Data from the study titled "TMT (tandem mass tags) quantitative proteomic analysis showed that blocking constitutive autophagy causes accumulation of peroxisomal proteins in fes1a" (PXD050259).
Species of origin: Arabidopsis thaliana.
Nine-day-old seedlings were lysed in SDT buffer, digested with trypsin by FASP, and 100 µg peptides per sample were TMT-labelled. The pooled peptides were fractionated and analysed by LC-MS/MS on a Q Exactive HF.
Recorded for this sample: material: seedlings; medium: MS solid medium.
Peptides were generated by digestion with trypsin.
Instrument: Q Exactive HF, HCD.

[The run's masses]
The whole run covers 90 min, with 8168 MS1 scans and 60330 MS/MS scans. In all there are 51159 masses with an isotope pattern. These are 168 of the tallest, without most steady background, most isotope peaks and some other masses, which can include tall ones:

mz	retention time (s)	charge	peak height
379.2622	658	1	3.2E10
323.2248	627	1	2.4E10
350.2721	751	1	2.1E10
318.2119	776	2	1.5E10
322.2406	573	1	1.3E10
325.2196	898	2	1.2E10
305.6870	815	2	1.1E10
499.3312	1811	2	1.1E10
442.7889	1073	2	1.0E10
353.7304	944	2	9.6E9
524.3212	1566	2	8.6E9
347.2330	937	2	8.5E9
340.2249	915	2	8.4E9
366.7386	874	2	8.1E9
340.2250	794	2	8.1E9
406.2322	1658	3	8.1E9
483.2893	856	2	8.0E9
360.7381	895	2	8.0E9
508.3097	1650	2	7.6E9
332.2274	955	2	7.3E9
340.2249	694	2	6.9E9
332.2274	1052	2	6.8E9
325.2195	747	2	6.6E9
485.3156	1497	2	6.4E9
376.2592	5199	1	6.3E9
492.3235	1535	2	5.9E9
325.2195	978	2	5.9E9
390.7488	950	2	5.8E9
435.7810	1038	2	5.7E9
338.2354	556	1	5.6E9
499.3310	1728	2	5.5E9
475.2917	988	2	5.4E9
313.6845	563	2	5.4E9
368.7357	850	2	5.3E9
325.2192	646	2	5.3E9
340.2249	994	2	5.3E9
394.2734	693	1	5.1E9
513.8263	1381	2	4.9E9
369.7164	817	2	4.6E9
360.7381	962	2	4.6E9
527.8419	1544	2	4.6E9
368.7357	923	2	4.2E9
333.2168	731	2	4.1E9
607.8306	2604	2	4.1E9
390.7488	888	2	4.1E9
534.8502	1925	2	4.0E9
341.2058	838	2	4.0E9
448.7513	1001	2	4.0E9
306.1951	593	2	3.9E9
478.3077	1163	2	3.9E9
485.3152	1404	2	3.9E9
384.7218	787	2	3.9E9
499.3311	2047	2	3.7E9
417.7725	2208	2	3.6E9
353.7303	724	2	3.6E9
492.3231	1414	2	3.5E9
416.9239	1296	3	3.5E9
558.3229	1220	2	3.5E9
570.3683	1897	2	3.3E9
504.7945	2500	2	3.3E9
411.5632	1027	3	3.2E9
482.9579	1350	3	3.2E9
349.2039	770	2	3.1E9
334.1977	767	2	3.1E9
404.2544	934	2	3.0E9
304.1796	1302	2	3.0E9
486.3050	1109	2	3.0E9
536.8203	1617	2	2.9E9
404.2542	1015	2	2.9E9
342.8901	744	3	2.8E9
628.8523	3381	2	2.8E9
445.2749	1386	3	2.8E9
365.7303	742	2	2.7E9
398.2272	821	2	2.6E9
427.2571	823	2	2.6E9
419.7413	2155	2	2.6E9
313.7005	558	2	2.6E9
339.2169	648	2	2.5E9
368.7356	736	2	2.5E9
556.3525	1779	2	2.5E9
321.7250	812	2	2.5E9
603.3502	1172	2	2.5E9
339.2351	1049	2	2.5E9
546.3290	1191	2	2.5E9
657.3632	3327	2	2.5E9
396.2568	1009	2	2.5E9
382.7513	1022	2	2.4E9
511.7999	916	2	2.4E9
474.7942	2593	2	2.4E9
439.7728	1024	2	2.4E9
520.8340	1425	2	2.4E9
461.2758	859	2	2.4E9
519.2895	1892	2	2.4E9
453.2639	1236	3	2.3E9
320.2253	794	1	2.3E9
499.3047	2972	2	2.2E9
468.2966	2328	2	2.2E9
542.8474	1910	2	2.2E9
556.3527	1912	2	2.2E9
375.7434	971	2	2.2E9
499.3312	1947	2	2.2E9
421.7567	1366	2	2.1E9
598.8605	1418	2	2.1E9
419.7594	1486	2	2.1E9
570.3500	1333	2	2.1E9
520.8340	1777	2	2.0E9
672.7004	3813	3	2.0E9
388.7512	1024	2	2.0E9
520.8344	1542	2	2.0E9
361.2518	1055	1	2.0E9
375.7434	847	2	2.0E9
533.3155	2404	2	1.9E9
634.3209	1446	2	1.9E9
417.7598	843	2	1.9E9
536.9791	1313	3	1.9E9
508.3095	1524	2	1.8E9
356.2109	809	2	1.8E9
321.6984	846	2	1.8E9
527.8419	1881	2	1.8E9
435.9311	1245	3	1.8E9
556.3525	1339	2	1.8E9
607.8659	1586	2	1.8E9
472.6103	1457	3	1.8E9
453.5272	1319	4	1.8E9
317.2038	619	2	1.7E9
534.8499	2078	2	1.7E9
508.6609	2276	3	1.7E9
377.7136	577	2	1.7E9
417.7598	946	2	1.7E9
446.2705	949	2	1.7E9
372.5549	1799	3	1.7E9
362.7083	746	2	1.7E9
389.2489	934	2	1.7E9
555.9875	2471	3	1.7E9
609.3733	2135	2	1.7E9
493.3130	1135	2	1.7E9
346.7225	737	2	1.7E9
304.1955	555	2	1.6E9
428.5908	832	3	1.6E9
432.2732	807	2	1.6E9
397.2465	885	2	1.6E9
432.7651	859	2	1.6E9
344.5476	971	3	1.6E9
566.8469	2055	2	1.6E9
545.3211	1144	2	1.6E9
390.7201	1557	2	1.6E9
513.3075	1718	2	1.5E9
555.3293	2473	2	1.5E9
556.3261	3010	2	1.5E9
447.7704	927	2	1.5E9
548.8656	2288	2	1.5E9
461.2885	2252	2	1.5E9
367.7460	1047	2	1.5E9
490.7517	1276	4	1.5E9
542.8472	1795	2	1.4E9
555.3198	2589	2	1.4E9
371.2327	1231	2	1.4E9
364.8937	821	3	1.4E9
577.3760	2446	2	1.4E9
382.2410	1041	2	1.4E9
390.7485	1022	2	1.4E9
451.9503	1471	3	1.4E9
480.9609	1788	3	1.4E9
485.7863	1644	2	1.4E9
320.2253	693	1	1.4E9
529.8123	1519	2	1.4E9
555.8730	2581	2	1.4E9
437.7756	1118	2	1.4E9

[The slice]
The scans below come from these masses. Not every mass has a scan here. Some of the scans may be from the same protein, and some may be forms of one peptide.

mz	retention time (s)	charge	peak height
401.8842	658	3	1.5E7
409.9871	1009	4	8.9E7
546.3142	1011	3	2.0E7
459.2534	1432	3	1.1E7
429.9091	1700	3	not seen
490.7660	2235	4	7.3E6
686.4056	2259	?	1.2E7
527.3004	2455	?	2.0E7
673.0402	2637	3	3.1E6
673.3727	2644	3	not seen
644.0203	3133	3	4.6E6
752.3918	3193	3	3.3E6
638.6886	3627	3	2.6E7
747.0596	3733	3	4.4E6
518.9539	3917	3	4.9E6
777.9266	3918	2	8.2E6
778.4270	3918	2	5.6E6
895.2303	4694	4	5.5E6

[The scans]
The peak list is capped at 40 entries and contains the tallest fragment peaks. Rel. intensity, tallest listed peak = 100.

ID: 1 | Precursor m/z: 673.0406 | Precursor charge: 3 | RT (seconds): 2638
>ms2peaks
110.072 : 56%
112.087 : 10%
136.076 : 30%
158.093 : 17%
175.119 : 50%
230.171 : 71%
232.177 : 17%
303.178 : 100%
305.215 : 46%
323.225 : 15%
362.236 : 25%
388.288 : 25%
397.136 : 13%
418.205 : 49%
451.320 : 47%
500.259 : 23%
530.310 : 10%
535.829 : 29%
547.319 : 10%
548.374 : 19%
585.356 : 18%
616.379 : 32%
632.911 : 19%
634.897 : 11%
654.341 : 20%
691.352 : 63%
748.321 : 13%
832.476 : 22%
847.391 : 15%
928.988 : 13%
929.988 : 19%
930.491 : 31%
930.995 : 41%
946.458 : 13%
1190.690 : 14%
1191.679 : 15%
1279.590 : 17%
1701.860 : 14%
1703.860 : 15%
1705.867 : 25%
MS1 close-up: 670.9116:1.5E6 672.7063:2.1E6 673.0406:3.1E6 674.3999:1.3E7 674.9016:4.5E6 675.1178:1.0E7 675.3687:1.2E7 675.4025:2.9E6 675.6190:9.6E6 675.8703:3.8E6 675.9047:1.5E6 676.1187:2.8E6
Ions assigned: 175.119 is y1 +R, 303.178 is y3 +AG, 418.205 is y4 +D, 748.321 is y7 +QSD, 847.391 is y8 +V, 946.458 is y9 +V, 1279.590 is y12 +GFE, 535.829 is b4++, 634.897 is b6++ +VV, 158.093 is y1-NH3, 112.087 is imm. R-NH3, 305.215 is intact tag
Proposed sequence: [TMTpro]-K[TMTpro]GFEVVQSDDAGR picked at isotope +1
How sure: 99%
Close rivals: n/a

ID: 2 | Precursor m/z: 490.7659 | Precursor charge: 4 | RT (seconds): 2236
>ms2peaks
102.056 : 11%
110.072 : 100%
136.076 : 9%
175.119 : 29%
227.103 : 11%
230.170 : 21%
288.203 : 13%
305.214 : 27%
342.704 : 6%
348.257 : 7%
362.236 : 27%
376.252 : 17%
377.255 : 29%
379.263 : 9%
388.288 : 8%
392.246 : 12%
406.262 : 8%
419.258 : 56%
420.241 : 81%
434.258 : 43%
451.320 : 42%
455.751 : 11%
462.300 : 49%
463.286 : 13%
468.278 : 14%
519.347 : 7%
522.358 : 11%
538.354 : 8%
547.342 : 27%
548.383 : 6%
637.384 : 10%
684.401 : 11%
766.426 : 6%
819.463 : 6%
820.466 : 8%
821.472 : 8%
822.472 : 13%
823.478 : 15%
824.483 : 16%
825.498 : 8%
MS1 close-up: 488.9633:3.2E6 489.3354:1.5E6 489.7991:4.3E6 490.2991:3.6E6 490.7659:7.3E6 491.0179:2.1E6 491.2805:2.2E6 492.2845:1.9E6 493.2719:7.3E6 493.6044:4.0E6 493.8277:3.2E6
Ions assigned: 451.320 is y1 +K[TMTpro], 522.358 is y2 +A, 637.384 is y3 +D, 766.426 is y4 +E, 434.258 is b1 +[TMTpro]-E, 547.342 is b2 +L, 684.401 is b3 +H, 342.704 is b3++, 455.751 is b5++ +PE, 406.262 is a1, 519.347 is a2, 102.056 is imm. E, 110.072 is imm. H, 305.214 is intact tag
Proposed sequence: [TMTpro]-ELHPEFHEDAK[TMTpro]
How sure: 99%
Close rivals: n/a

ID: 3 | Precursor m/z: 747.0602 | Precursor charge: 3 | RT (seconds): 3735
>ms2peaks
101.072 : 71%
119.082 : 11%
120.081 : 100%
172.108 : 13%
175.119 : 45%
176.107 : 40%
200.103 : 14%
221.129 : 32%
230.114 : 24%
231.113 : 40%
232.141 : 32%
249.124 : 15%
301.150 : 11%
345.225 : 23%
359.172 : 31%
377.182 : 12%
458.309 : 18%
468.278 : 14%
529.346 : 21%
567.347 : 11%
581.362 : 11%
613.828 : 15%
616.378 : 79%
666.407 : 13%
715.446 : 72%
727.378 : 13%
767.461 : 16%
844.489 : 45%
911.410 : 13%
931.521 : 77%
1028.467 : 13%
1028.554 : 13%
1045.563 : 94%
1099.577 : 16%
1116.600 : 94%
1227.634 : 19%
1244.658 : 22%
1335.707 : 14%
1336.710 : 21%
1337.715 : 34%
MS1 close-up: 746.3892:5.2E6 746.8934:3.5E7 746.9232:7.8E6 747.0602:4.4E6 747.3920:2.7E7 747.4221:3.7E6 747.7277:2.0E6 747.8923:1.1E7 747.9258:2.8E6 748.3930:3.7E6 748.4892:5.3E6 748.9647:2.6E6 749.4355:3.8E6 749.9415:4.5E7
Ions assigned: 666.407 is y4, 767.461 is y5 +T, 567.347 is b2 +[TMTpro]-VY, 727.378 is b3 +C[Carbamidomethyl], 1028.467 is b6 +N[Deamidated]GE
Proposed sequence: [TMTpro]-VYC[Carbamidomethyl]N[Deamidated]GELVMTTGGTK[TMTpro]
How sure: 60%
Close rivals: [TMTpro]-YLM[Oxidation]GNGSRVVLC[Carbamidomethyl]SHLGR (confidence 15%)
Another sequence also explains some of the peaks.

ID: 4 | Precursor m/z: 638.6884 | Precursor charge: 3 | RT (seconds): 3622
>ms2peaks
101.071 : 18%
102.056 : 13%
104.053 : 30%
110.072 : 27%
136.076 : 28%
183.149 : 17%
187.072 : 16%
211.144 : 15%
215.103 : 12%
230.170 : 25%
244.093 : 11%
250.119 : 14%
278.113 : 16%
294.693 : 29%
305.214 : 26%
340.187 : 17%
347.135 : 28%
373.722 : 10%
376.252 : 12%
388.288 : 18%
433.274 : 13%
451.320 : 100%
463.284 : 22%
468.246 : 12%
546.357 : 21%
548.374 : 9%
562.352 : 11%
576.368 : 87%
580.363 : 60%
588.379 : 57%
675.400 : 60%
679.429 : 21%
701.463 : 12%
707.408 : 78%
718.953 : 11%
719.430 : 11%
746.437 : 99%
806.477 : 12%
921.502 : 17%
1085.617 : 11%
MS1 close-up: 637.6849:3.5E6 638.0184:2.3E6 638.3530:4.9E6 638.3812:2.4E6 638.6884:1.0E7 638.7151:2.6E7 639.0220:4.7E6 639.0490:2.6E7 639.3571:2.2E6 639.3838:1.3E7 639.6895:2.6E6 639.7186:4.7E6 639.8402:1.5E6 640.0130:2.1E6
Ions assigned: 451.320 is y1 +K[TMTpro], 580.363 is y2 +E, 679.429 is y3 +V, 463.284 is b2 +[TMTpro]-SA, 576.368 is b3 +L, 707.408 is b4 +M, 806.477 is b5 +V, 921.502 is b6 +D, 562.352 is y2-H2O, 548.374 is a3, 187.072 is int DA, 215.103 is int VD, 244.093 is int DQ, 101.071 is imm. Q, 102.056 is imm. E, 104.053 is imm. M, 305.214 is intact tag
Proposed sequence: [TMTpro]-SALMVDADQVEK[TMTpro]
How sure: 99%
Close rivals: n/a
Probably mixed in: [TMTpro]-AGLEAPLEQIHK[TMTpro] (3+, m/z 638.72): 433.274 is b2, 546.357 is b3, 588.379 is y2, 675.400 is b4, 701.463 is y3, 746.437 is b5, 1085.617 is b8

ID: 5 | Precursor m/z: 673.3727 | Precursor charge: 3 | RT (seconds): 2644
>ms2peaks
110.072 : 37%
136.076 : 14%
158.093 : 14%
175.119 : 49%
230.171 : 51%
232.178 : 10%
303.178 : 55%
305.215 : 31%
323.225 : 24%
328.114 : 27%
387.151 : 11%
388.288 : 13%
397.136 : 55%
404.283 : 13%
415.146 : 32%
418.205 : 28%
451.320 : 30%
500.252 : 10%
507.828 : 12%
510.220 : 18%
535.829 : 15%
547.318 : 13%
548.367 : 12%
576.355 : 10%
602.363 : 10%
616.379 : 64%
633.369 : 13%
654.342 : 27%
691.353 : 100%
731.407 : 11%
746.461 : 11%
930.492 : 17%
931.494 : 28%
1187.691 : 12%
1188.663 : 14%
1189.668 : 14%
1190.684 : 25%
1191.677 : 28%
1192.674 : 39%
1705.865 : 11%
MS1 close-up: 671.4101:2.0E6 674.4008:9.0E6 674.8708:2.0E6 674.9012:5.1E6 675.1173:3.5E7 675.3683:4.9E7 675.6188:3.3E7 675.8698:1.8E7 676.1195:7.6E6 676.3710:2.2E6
Ions assigned: 175.119 is y1 +R, 303.178 is y3 +AG, 418.205 is y4 +D, 535.829 is b4++, 158.093 is y1-NH3, 576.355 is b5-H2O++, 305.215 is intact tag
Proposed sequence: [TMTpro]-K[TMTpro]GFEVVQSDDAGR picked at isotope +2
How sure: 70%
Close rivals: n/a

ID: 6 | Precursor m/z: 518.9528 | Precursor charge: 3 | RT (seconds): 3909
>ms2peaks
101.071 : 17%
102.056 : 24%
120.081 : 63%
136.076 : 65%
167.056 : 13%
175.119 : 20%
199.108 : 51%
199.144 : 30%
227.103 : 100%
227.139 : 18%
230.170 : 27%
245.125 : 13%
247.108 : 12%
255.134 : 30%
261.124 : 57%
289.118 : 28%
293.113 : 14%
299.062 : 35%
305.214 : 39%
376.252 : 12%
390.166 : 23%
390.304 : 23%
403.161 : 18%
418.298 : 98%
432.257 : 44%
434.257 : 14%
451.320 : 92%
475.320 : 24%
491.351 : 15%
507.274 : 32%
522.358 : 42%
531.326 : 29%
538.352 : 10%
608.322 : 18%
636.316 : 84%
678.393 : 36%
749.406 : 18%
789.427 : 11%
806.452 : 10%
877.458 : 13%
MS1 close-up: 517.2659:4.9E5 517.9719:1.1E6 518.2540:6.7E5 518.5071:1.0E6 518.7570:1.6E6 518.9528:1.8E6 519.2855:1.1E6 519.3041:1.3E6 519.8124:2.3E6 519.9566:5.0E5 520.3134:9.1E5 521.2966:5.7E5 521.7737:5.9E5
Ions assigned: 175.119 is y1 +R, 432.257 is y4 +GIS, 531.326 is y5 +V, 678.393 is y6 +F, 806.452 is y7 +Q, 507.274 is b2 +[TMTpro]-SD, 636.316 is b3 +E, 749.406 is b4 +L, 877.458 is b5 +Q, 245.125 is y2-NH3, 789.427 is y7-NH3, 608.322 is a3, 101.071 is imm. Q, 102.056 is imm. E, 120.081 is imm. F, 305.214 is intact tag
Proposed sequence: [TMTpro]-SDELQFVGISR
How sure: 99%
Close rivals: n/a

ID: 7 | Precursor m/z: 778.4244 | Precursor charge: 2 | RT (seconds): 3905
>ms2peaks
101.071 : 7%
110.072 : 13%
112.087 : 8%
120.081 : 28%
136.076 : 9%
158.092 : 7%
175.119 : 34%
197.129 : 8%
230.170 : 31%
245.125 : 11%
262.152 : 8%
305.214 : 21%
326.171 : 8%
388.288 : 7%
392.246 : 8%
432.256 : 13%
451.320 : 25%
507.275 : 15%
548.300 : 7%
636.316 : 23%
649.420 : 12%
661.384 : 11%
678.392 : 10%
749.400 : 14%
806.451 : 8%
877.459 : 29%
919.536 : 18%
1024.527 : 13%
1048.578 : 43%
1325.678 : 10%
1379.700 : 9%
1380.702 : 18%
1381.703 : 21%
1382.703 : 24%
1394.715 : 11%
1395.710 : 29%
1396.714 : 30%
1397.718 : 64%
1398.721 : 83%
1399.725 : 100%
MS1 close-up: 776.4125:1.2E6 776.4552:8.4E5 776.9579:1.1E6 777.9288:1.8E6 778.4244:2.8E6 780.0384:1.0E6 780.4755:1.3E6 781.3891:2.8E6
Ions assigned: 175.119 is y1 +R, 262.152 is y2 +S, 432.256 is y4 +GI, 678.392 is y6 +FV, 806.451 is y7 +Q, 919.536 is y8 +L, 1048.578 is y9 +E, 392.246 is b1 +[TMTpro]-S, 507.275 is b2 +D, 636.316 is b3 +E, 749.400 is b4 +L, 877.459 is b5 +Q, 1024.527 is b6 +F, 158.092 is y1-NH3, 245.125 is y2-NH3, 101.071 is imm. Q, 112.087 is imm. R-NH3, 120.081 is imm. F, 305.214 is intact tag
Proposed sequence: [TMTpro]-SDELQFVGISR picked at isotope +1
How sure: 99%
Close rivals: n/a

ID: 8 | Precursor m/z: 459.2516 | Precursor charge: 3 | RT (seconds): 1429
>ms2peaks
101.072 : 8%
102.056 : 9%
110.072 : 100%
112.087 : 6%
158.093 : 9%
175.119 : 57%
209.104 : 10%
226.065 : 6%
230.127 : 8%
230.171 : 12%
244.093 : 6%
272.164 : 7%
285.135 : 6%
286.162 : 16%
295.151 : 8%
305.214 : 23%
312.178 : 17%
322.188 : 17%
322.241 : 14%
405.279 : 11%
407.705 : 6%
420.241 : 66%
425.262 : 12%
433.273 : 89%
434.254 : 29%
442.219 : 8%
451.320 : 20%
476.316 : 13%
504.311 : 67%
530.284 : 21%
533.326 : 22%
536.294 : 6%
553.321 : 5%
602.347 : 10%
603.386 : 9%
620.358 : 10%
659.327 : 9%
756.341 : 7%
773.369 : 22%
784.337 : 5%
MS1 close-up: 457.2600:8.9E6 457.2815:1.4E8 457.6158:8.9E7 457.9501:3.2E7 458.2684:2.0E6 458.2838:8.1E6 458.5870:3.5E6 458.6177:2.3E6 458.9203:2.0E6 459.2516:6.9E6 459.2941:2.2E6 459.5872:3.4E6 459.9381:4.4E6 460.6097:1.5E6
Ions assigned: 175.119 is y1 +R, 322.188 is y2 +F, 230.127 is y3++ +H, 530.284 is y4 +A, 659.327 is y5 +E, 773.369 is y6 +N, 433.273 is b1 +[TMTpro]-Q, 504.311 is b2 +A, 603.386 is b3 +V, 158.093 is y1-NH3, 442.219 is y3-NH3, 756.341 is y6-NH3, 405.279 is a1, 476.316 is a2, 209.104 is int AH, 244.093 is int NE, 285.135 is int HF, 101.072 is imm. Q, 102.056 is imm. E, 110.072 is imm. H, 112.087 is imm. R-NH3, 305.214 is intact tag
Proposed sequence: [TMTpro]-QAVNEAHFR
How sure: 99%
Close rivals: n/a

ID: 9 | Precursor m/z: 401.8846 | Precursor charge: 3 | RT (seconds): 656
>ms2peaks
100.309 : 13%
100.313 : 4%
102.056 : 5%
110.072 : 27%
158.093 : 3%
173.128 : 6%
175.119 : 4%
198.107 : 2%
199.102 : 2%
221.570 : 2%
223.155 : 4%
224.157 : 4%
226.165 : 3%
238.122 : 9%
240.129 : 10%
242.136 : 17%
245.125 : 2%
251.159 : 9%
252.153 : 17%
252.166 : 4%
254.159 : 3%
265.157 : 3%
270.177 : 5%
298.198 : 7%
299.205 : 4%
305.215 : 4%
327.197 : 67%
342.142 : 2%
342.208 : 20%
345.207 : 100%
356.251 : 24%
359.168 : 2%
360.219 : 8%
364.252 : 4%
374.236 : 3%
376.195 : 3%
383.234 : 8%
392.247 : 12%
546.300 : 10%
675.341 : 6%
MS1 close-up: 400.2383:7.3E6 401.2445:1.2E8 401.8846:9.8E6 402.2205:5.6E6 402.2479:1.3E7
Ions assigned: 175.119 is y1 +R, 376.195 is y3 +NS, 546.300 is y5 +GI, 675.341 is y6 +E, 392.247 is b1 +[TMTpro]-S, 265.157 is b2++ +H, 158.093 is y1-NH3, 245.125 is y2-NH3, 359.168 is y3-NH3, 364.252 is a1, 102.056 is imm. E, 110.072 is imm. H, 305.215 is intact tag
Proposed sequence: [TMTpro]-SHEGINSR
How sure: 99%
Close rivals: n/a

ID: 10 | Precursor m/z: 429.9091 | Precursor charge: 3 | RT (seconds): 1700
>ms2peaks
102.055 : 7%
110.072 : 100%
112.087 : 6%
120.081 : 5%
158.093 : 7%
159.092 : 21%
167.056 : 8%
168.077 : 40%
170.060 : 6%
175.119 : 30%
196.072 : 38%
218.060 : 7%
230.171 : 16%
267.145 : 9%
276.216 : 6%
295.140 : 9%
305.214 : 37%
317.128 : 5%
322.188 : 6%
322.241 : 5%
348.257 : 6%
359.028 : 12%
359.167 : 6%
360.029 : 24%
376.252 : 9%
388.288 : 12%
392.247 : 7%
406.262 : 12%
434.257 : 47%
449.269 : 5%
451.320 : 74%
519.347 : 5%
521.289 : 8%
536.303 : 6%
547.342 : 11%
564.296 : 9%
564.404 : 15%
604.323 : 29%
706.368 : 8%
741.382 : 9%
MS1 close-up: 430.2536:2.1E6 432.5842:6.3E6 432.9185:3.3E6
Ions assigned: 175.119 is y1 +R, 604.323 is y5, 741.382 is y6 +H, 434.257 is b1 +[TMTpro]-E, 547.342 is b2 +I, 158.093 is y1-NH3, 406.262 is a1, 519.347 is a2, 317.128 is int GC[Carbamidomethyl]V, 102.055 is imm. E, 110.072 is imm. H, 112.087 is imm. R-NH3, 305.214 is intact tag
Proposed sequence: [TMTpro]-EIHGC[Carbamidomethyl]VLR
How sure: 98%
Close rivals: n/a

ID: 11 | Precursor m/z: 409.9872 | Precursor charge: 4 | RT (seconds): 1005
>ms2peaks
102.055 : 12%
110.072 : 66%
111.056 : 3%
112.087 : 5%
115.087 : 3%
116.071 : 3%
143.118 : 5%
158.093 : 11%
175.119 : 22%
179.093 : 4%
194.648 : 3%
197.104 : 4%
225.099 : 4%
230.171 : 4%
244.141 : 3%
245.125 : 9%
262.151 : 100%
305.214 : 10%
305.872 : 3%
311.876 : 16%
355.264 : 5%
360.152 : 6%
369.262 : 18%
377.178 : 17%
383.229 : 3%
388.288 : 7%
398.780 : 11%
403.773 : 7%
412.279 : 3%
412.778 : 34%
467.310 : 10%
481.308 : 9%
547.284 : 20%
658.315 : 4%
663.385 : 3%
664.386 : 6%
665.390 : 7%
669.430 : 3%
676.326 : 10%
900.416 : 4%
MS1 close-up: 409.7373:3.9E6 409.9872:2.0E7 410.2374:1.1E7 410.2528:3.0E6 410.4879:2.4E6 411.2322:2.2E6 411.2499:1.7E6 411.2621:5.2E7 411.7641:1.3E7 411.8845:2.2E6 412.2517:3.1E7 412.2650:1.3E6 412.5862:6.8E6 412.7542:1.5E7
Ions assigned: 175.119 is y1 +R, 262.151 is y2 +S, 377.178 is y3 +N[Deamidated], 547.284 is y5 +GI, 676.326 is y6 +E, 900.416 is y8 +SH, 369.262 is b1++ +[TMTpro]-K[TMTpro], 412.778 is b2++ +S, 481.308 is b3++ +H, 383.229 is b5+++ +EG, 158.093 is y1-NH3, 244.141 is y2-H2O, 245.125 is y2-NH3, 360.152 is y3-NH3, 658.315 is y6-H2O, 403.773 is b2-H2O++, 197.104 is int SH-CO, 225.099 is int SH, 102.055 is imm. E, 110.072 is imm. H, 112.087 is imm. R-NH3, 305.214 is intact tag
Proposed sequence: [TMTpro]-K[TMTpro]SHEGIN[Deamidated]SR
How sure: 99%
Close rivals: n/a

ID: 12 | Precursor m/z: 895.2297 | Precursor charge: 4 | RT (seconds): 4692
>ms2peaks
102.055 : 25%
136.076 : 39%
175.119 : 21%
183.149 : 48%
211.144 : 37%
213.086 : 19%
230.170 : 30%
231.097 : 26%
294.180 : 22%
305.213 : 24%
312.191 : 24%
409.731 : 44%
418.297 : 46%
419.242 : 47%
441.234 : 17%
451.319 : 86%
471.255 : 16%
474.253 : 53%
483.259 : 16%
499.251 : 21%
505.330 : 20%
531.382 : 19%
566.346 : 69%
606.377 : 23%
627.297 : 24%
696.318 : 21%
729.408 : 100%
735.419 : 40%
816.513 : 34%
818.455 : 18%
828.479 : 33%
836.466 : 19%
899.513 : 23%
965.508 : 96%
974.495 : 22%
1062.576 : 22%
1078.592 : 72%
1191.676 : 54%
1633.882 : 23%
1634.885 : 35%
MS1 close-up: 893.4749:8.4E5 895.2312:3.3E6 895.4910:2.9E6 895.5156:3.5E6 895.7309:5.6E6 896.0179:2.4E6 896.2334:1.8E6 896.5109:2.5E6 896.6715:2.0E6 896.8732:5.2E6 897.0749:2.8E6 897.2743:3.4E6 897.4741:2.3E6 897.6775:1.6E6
Ions assigned: 451.319 is y1 +K[TMTpro], 566.346 is y2 +D, 729.408 is y3 +Y, 828.479 is y4 +V, 899.513 is y5 +A, 1062.576 is y6 +Y, 505.330 is b2 +[TMTpro]-SL, 606.377 is b3 +T, 735.419 is b4 +E, 836.466 is b5 +T, 965.508 is b6 +E, 1078.592 is b7 +L, 1191.676 is b8 +L, 818.455 is b5-H2O, 183.149 is int LP-CO, 211.144 is int LP, 213.086 is int TE-H2O, 231.097 is int TE, 294.180 is int PIT-H2O, 312.191 is int PIT, 441.234 is int PITE, 499.251 is int PSASGV, 627.297 is int PITEAD, 102.055 is imm. E, 136.076 is imm. Y, 305.213 is intact tag
Proposed sequence: [TMTpro]-SLTETELLPITEADSIPSASGVYAVYDK[TMTpro]
How sure: 90%
Close rivals: n/a

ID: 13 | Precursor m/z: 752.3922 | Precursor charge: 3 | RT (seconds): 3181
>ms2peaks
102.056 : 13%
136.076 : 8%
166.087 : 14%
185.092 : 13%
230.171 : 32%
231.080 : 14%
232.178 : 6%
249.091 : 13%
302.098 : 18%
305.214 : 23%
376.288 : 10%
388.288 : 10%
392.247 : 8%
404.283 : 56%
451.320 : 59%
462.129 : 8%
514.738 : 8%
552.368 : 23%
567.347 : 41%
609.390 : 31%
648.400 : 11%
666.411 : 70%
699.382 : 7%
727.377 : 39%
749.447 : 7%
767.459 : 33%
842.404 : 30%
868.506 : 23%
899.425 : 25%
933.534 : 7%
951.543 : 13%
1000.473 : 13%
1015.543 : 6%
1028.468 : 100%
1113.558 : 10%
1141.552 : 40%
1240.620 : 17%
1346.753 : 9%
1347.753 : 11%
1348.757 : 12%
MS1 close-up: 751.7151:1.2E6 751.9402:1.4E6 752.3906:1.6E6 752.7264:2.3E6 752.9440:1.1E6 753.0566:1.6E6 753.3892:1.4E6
Ions assigned: 451.320 is y1 +K[TMTpro], 552.368 is y2 +T, 609.390 is y3 +G, 666.411 is y4 +G, 767.459 is y5 +T, 868.506 is y6 +T, 1015.543 is y7 +M[Oxidation], 404.283 is b1 +[TMTpro]-V, 567.347 is b2 +Y, 727.377 is b3 +C[Carbamidomethyl], 842.404 is b4 +N[Deamidated], 899.425 is b5 +G, 1028.468 is b6 +E, 1141.552 is b7 +L, 1240.620 is b8 +V, 648.400 is y4-H2O, 749.447 is y5-H2O, 951.543 is y7-CH4SO, 376.288 is a1, 699.382 is a3, 1000.473 is a6, 1113.558 is a7, 231.080 is int M[Oxidation]T-H2O, 249.091 is int M[Oxidation]T, 302.098 is int N[Deamidated]GE, 462.129 is int C[Carbamidomethyl]N[Deamidated]GE, 102.056 is imm. E, 136.076 is imm. Y, 305.214 is intact tag
Proposed sequence: [TMTpro]-VYC[Carbamidomethyl]N[Deamidated]GELVM[Oxidation]TTGGTK[TMTpro]
How sure: 99%
Close rivals: n/a

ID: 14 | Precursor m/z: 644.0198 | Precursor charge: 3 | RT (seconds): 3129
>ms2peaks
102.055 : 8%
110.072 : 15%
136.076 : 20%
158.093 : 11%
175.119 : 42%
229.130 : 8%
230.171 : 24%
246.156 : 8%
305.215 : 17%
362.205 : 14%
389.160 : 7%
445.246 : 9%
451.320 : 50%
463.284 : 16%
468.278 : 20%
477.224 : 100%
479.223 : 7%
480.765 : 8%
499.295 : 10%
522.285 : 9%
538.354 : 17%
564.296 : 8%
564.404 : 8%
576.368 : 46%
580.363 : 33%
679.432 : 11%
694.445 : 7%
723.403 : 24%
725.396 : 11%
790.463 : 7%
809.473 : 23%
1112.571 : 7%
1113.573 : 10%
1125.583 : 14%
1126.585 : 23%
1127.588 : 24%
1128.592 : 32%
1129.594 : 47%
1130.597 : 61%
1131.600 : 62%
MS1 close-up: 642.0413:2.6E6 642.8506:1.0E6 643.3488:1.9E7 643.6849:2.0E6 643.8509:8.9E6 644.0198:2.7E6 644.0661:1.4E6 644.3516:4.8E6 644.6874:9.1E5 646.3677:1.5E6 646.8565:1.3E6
Compared with scan 4, the neutral mass is about 15.99 Da heavier. The peaks in common include that scan's b2, b3, y1, y2 and y3. Shifted by that mass: scan 4's b4 to 723.403.
Ions assigned: 451.320 is y1 +K[TMTpro], 580.363 is y2 +E, 679.432 is y3 +V, 463.284 is b2 +[TMTpro]-SA, 576.368 is b3 +L, 723.403 is b4 +M[Oxidation], 790.463 is y4-NH3, 102.055 is imm. E, 305.215 is intact tag
Proposed sequence: [TMTpro]-SALM[Oxidation]VDADQVEK[TMTpro]
How sure: 99%
Close rivals: n/a

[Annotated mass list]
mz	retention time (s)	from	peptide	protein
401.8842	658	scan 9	[TMTpro]-SHEGINSR	RPL30A (or a close relative)
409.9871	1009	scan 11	[TMTpro]-K[TMTpro]SHEGIN[Deamidated]SR	RPL30A (or a close relative)
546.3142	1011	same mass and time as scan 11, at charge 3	[TMTpro]-K[TMTpro]SHEGIN[Deamidated]SR	RPL30A (or a close relative)
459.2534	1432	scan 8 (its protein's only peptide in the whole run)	[TMTpro]-QAVNEAHFR	F28C11.8 (Q9LQD2) (rests on one peptide)
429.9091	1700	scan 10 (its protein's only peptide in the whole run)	[TMTpro]-EIHGC[Carbamidomethyl]VLR	DYW7 (rests on one peptide)
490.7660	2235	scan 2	[TMTpro]-ELHPEFHEDAK[TMTpro]	RPL31
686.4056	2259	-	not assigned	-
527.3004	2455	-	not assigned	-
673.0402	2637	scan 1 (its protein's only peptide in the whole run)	[TMTpro]-K[TMTpro]GFEVVQSDDAGR picked at isotope +1	F28C11.8 (Q9LQD2) (rests on one peptide)
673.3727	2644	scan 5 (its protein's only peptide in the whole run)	[TMTpro]-K[TMTpro]GFEVVQSDDAGR picked at isotope +2 (uncertain)	F28C11.8 (Q9LQD2), if the peptide is right (rests on one peptide)
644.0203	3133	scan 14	[TMTpro]-SALM[Oxidation]VDADQVEK[TMTpro]	RPL31
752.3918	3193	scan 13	[TMTpro]-VYC[Carbamidomethyl]N[Deamidated]GELVM[Oxidation]TTGGTK[TMTpro]	RPL31
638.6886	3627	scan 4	[TMTpro]-SALMVDADQVEK[TMTpro]	RPL31
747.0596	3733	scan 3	[TMTpro]-VYC[Carbamidomethyl]N[Deamidated]GELVMTTGGTK[TMTpro] (uncertain)	RPL31, if the peptide is right
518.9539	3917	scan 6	[TMTpro]-SDELQFVGISR	GRXS16
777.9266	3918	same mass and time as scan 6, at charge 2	[TMTpro]-SDELQFVGISR	GRXS16
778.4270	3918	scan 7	[TMTpro]-SDELQFVGISR picked at isotope +1	GRXS16
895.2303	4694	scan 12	[TMTpro]-SLTETELLPITEADSIPSASGVYAVYDK[TMTpro]	GRXS16

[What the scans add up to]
- Scans 1 and 8: 2 peptides of F28C11.8 (Q9LQD2). These scans cover residues 255-263 and 304-316 of its 368 residues. Scan 5 may belong here too.
- Scans 2, 4, 13 and 14: 3 peptides of Large ribosomal subunit protein bL31c (RPL31, Q9FWS4). These scans cover residues 52-77 and 97-108 of its 144 residues. Scan 3 may belong here too.
- Scans 6, 7 and 12: 2 peptides of Bifunctional monothiol glutaredoxin-S16, chloroplastic (GRXS16, Q8H7F6). These scans cover residues 68-106 of its 293 residues.
- Scans 9 and 11: 2 peptides of Large ribosomal subunit protein eL30z (RPL30A, Q9C8F7). These scans cover residues 9-17 of its 112 residues. Each could also come from a close relative.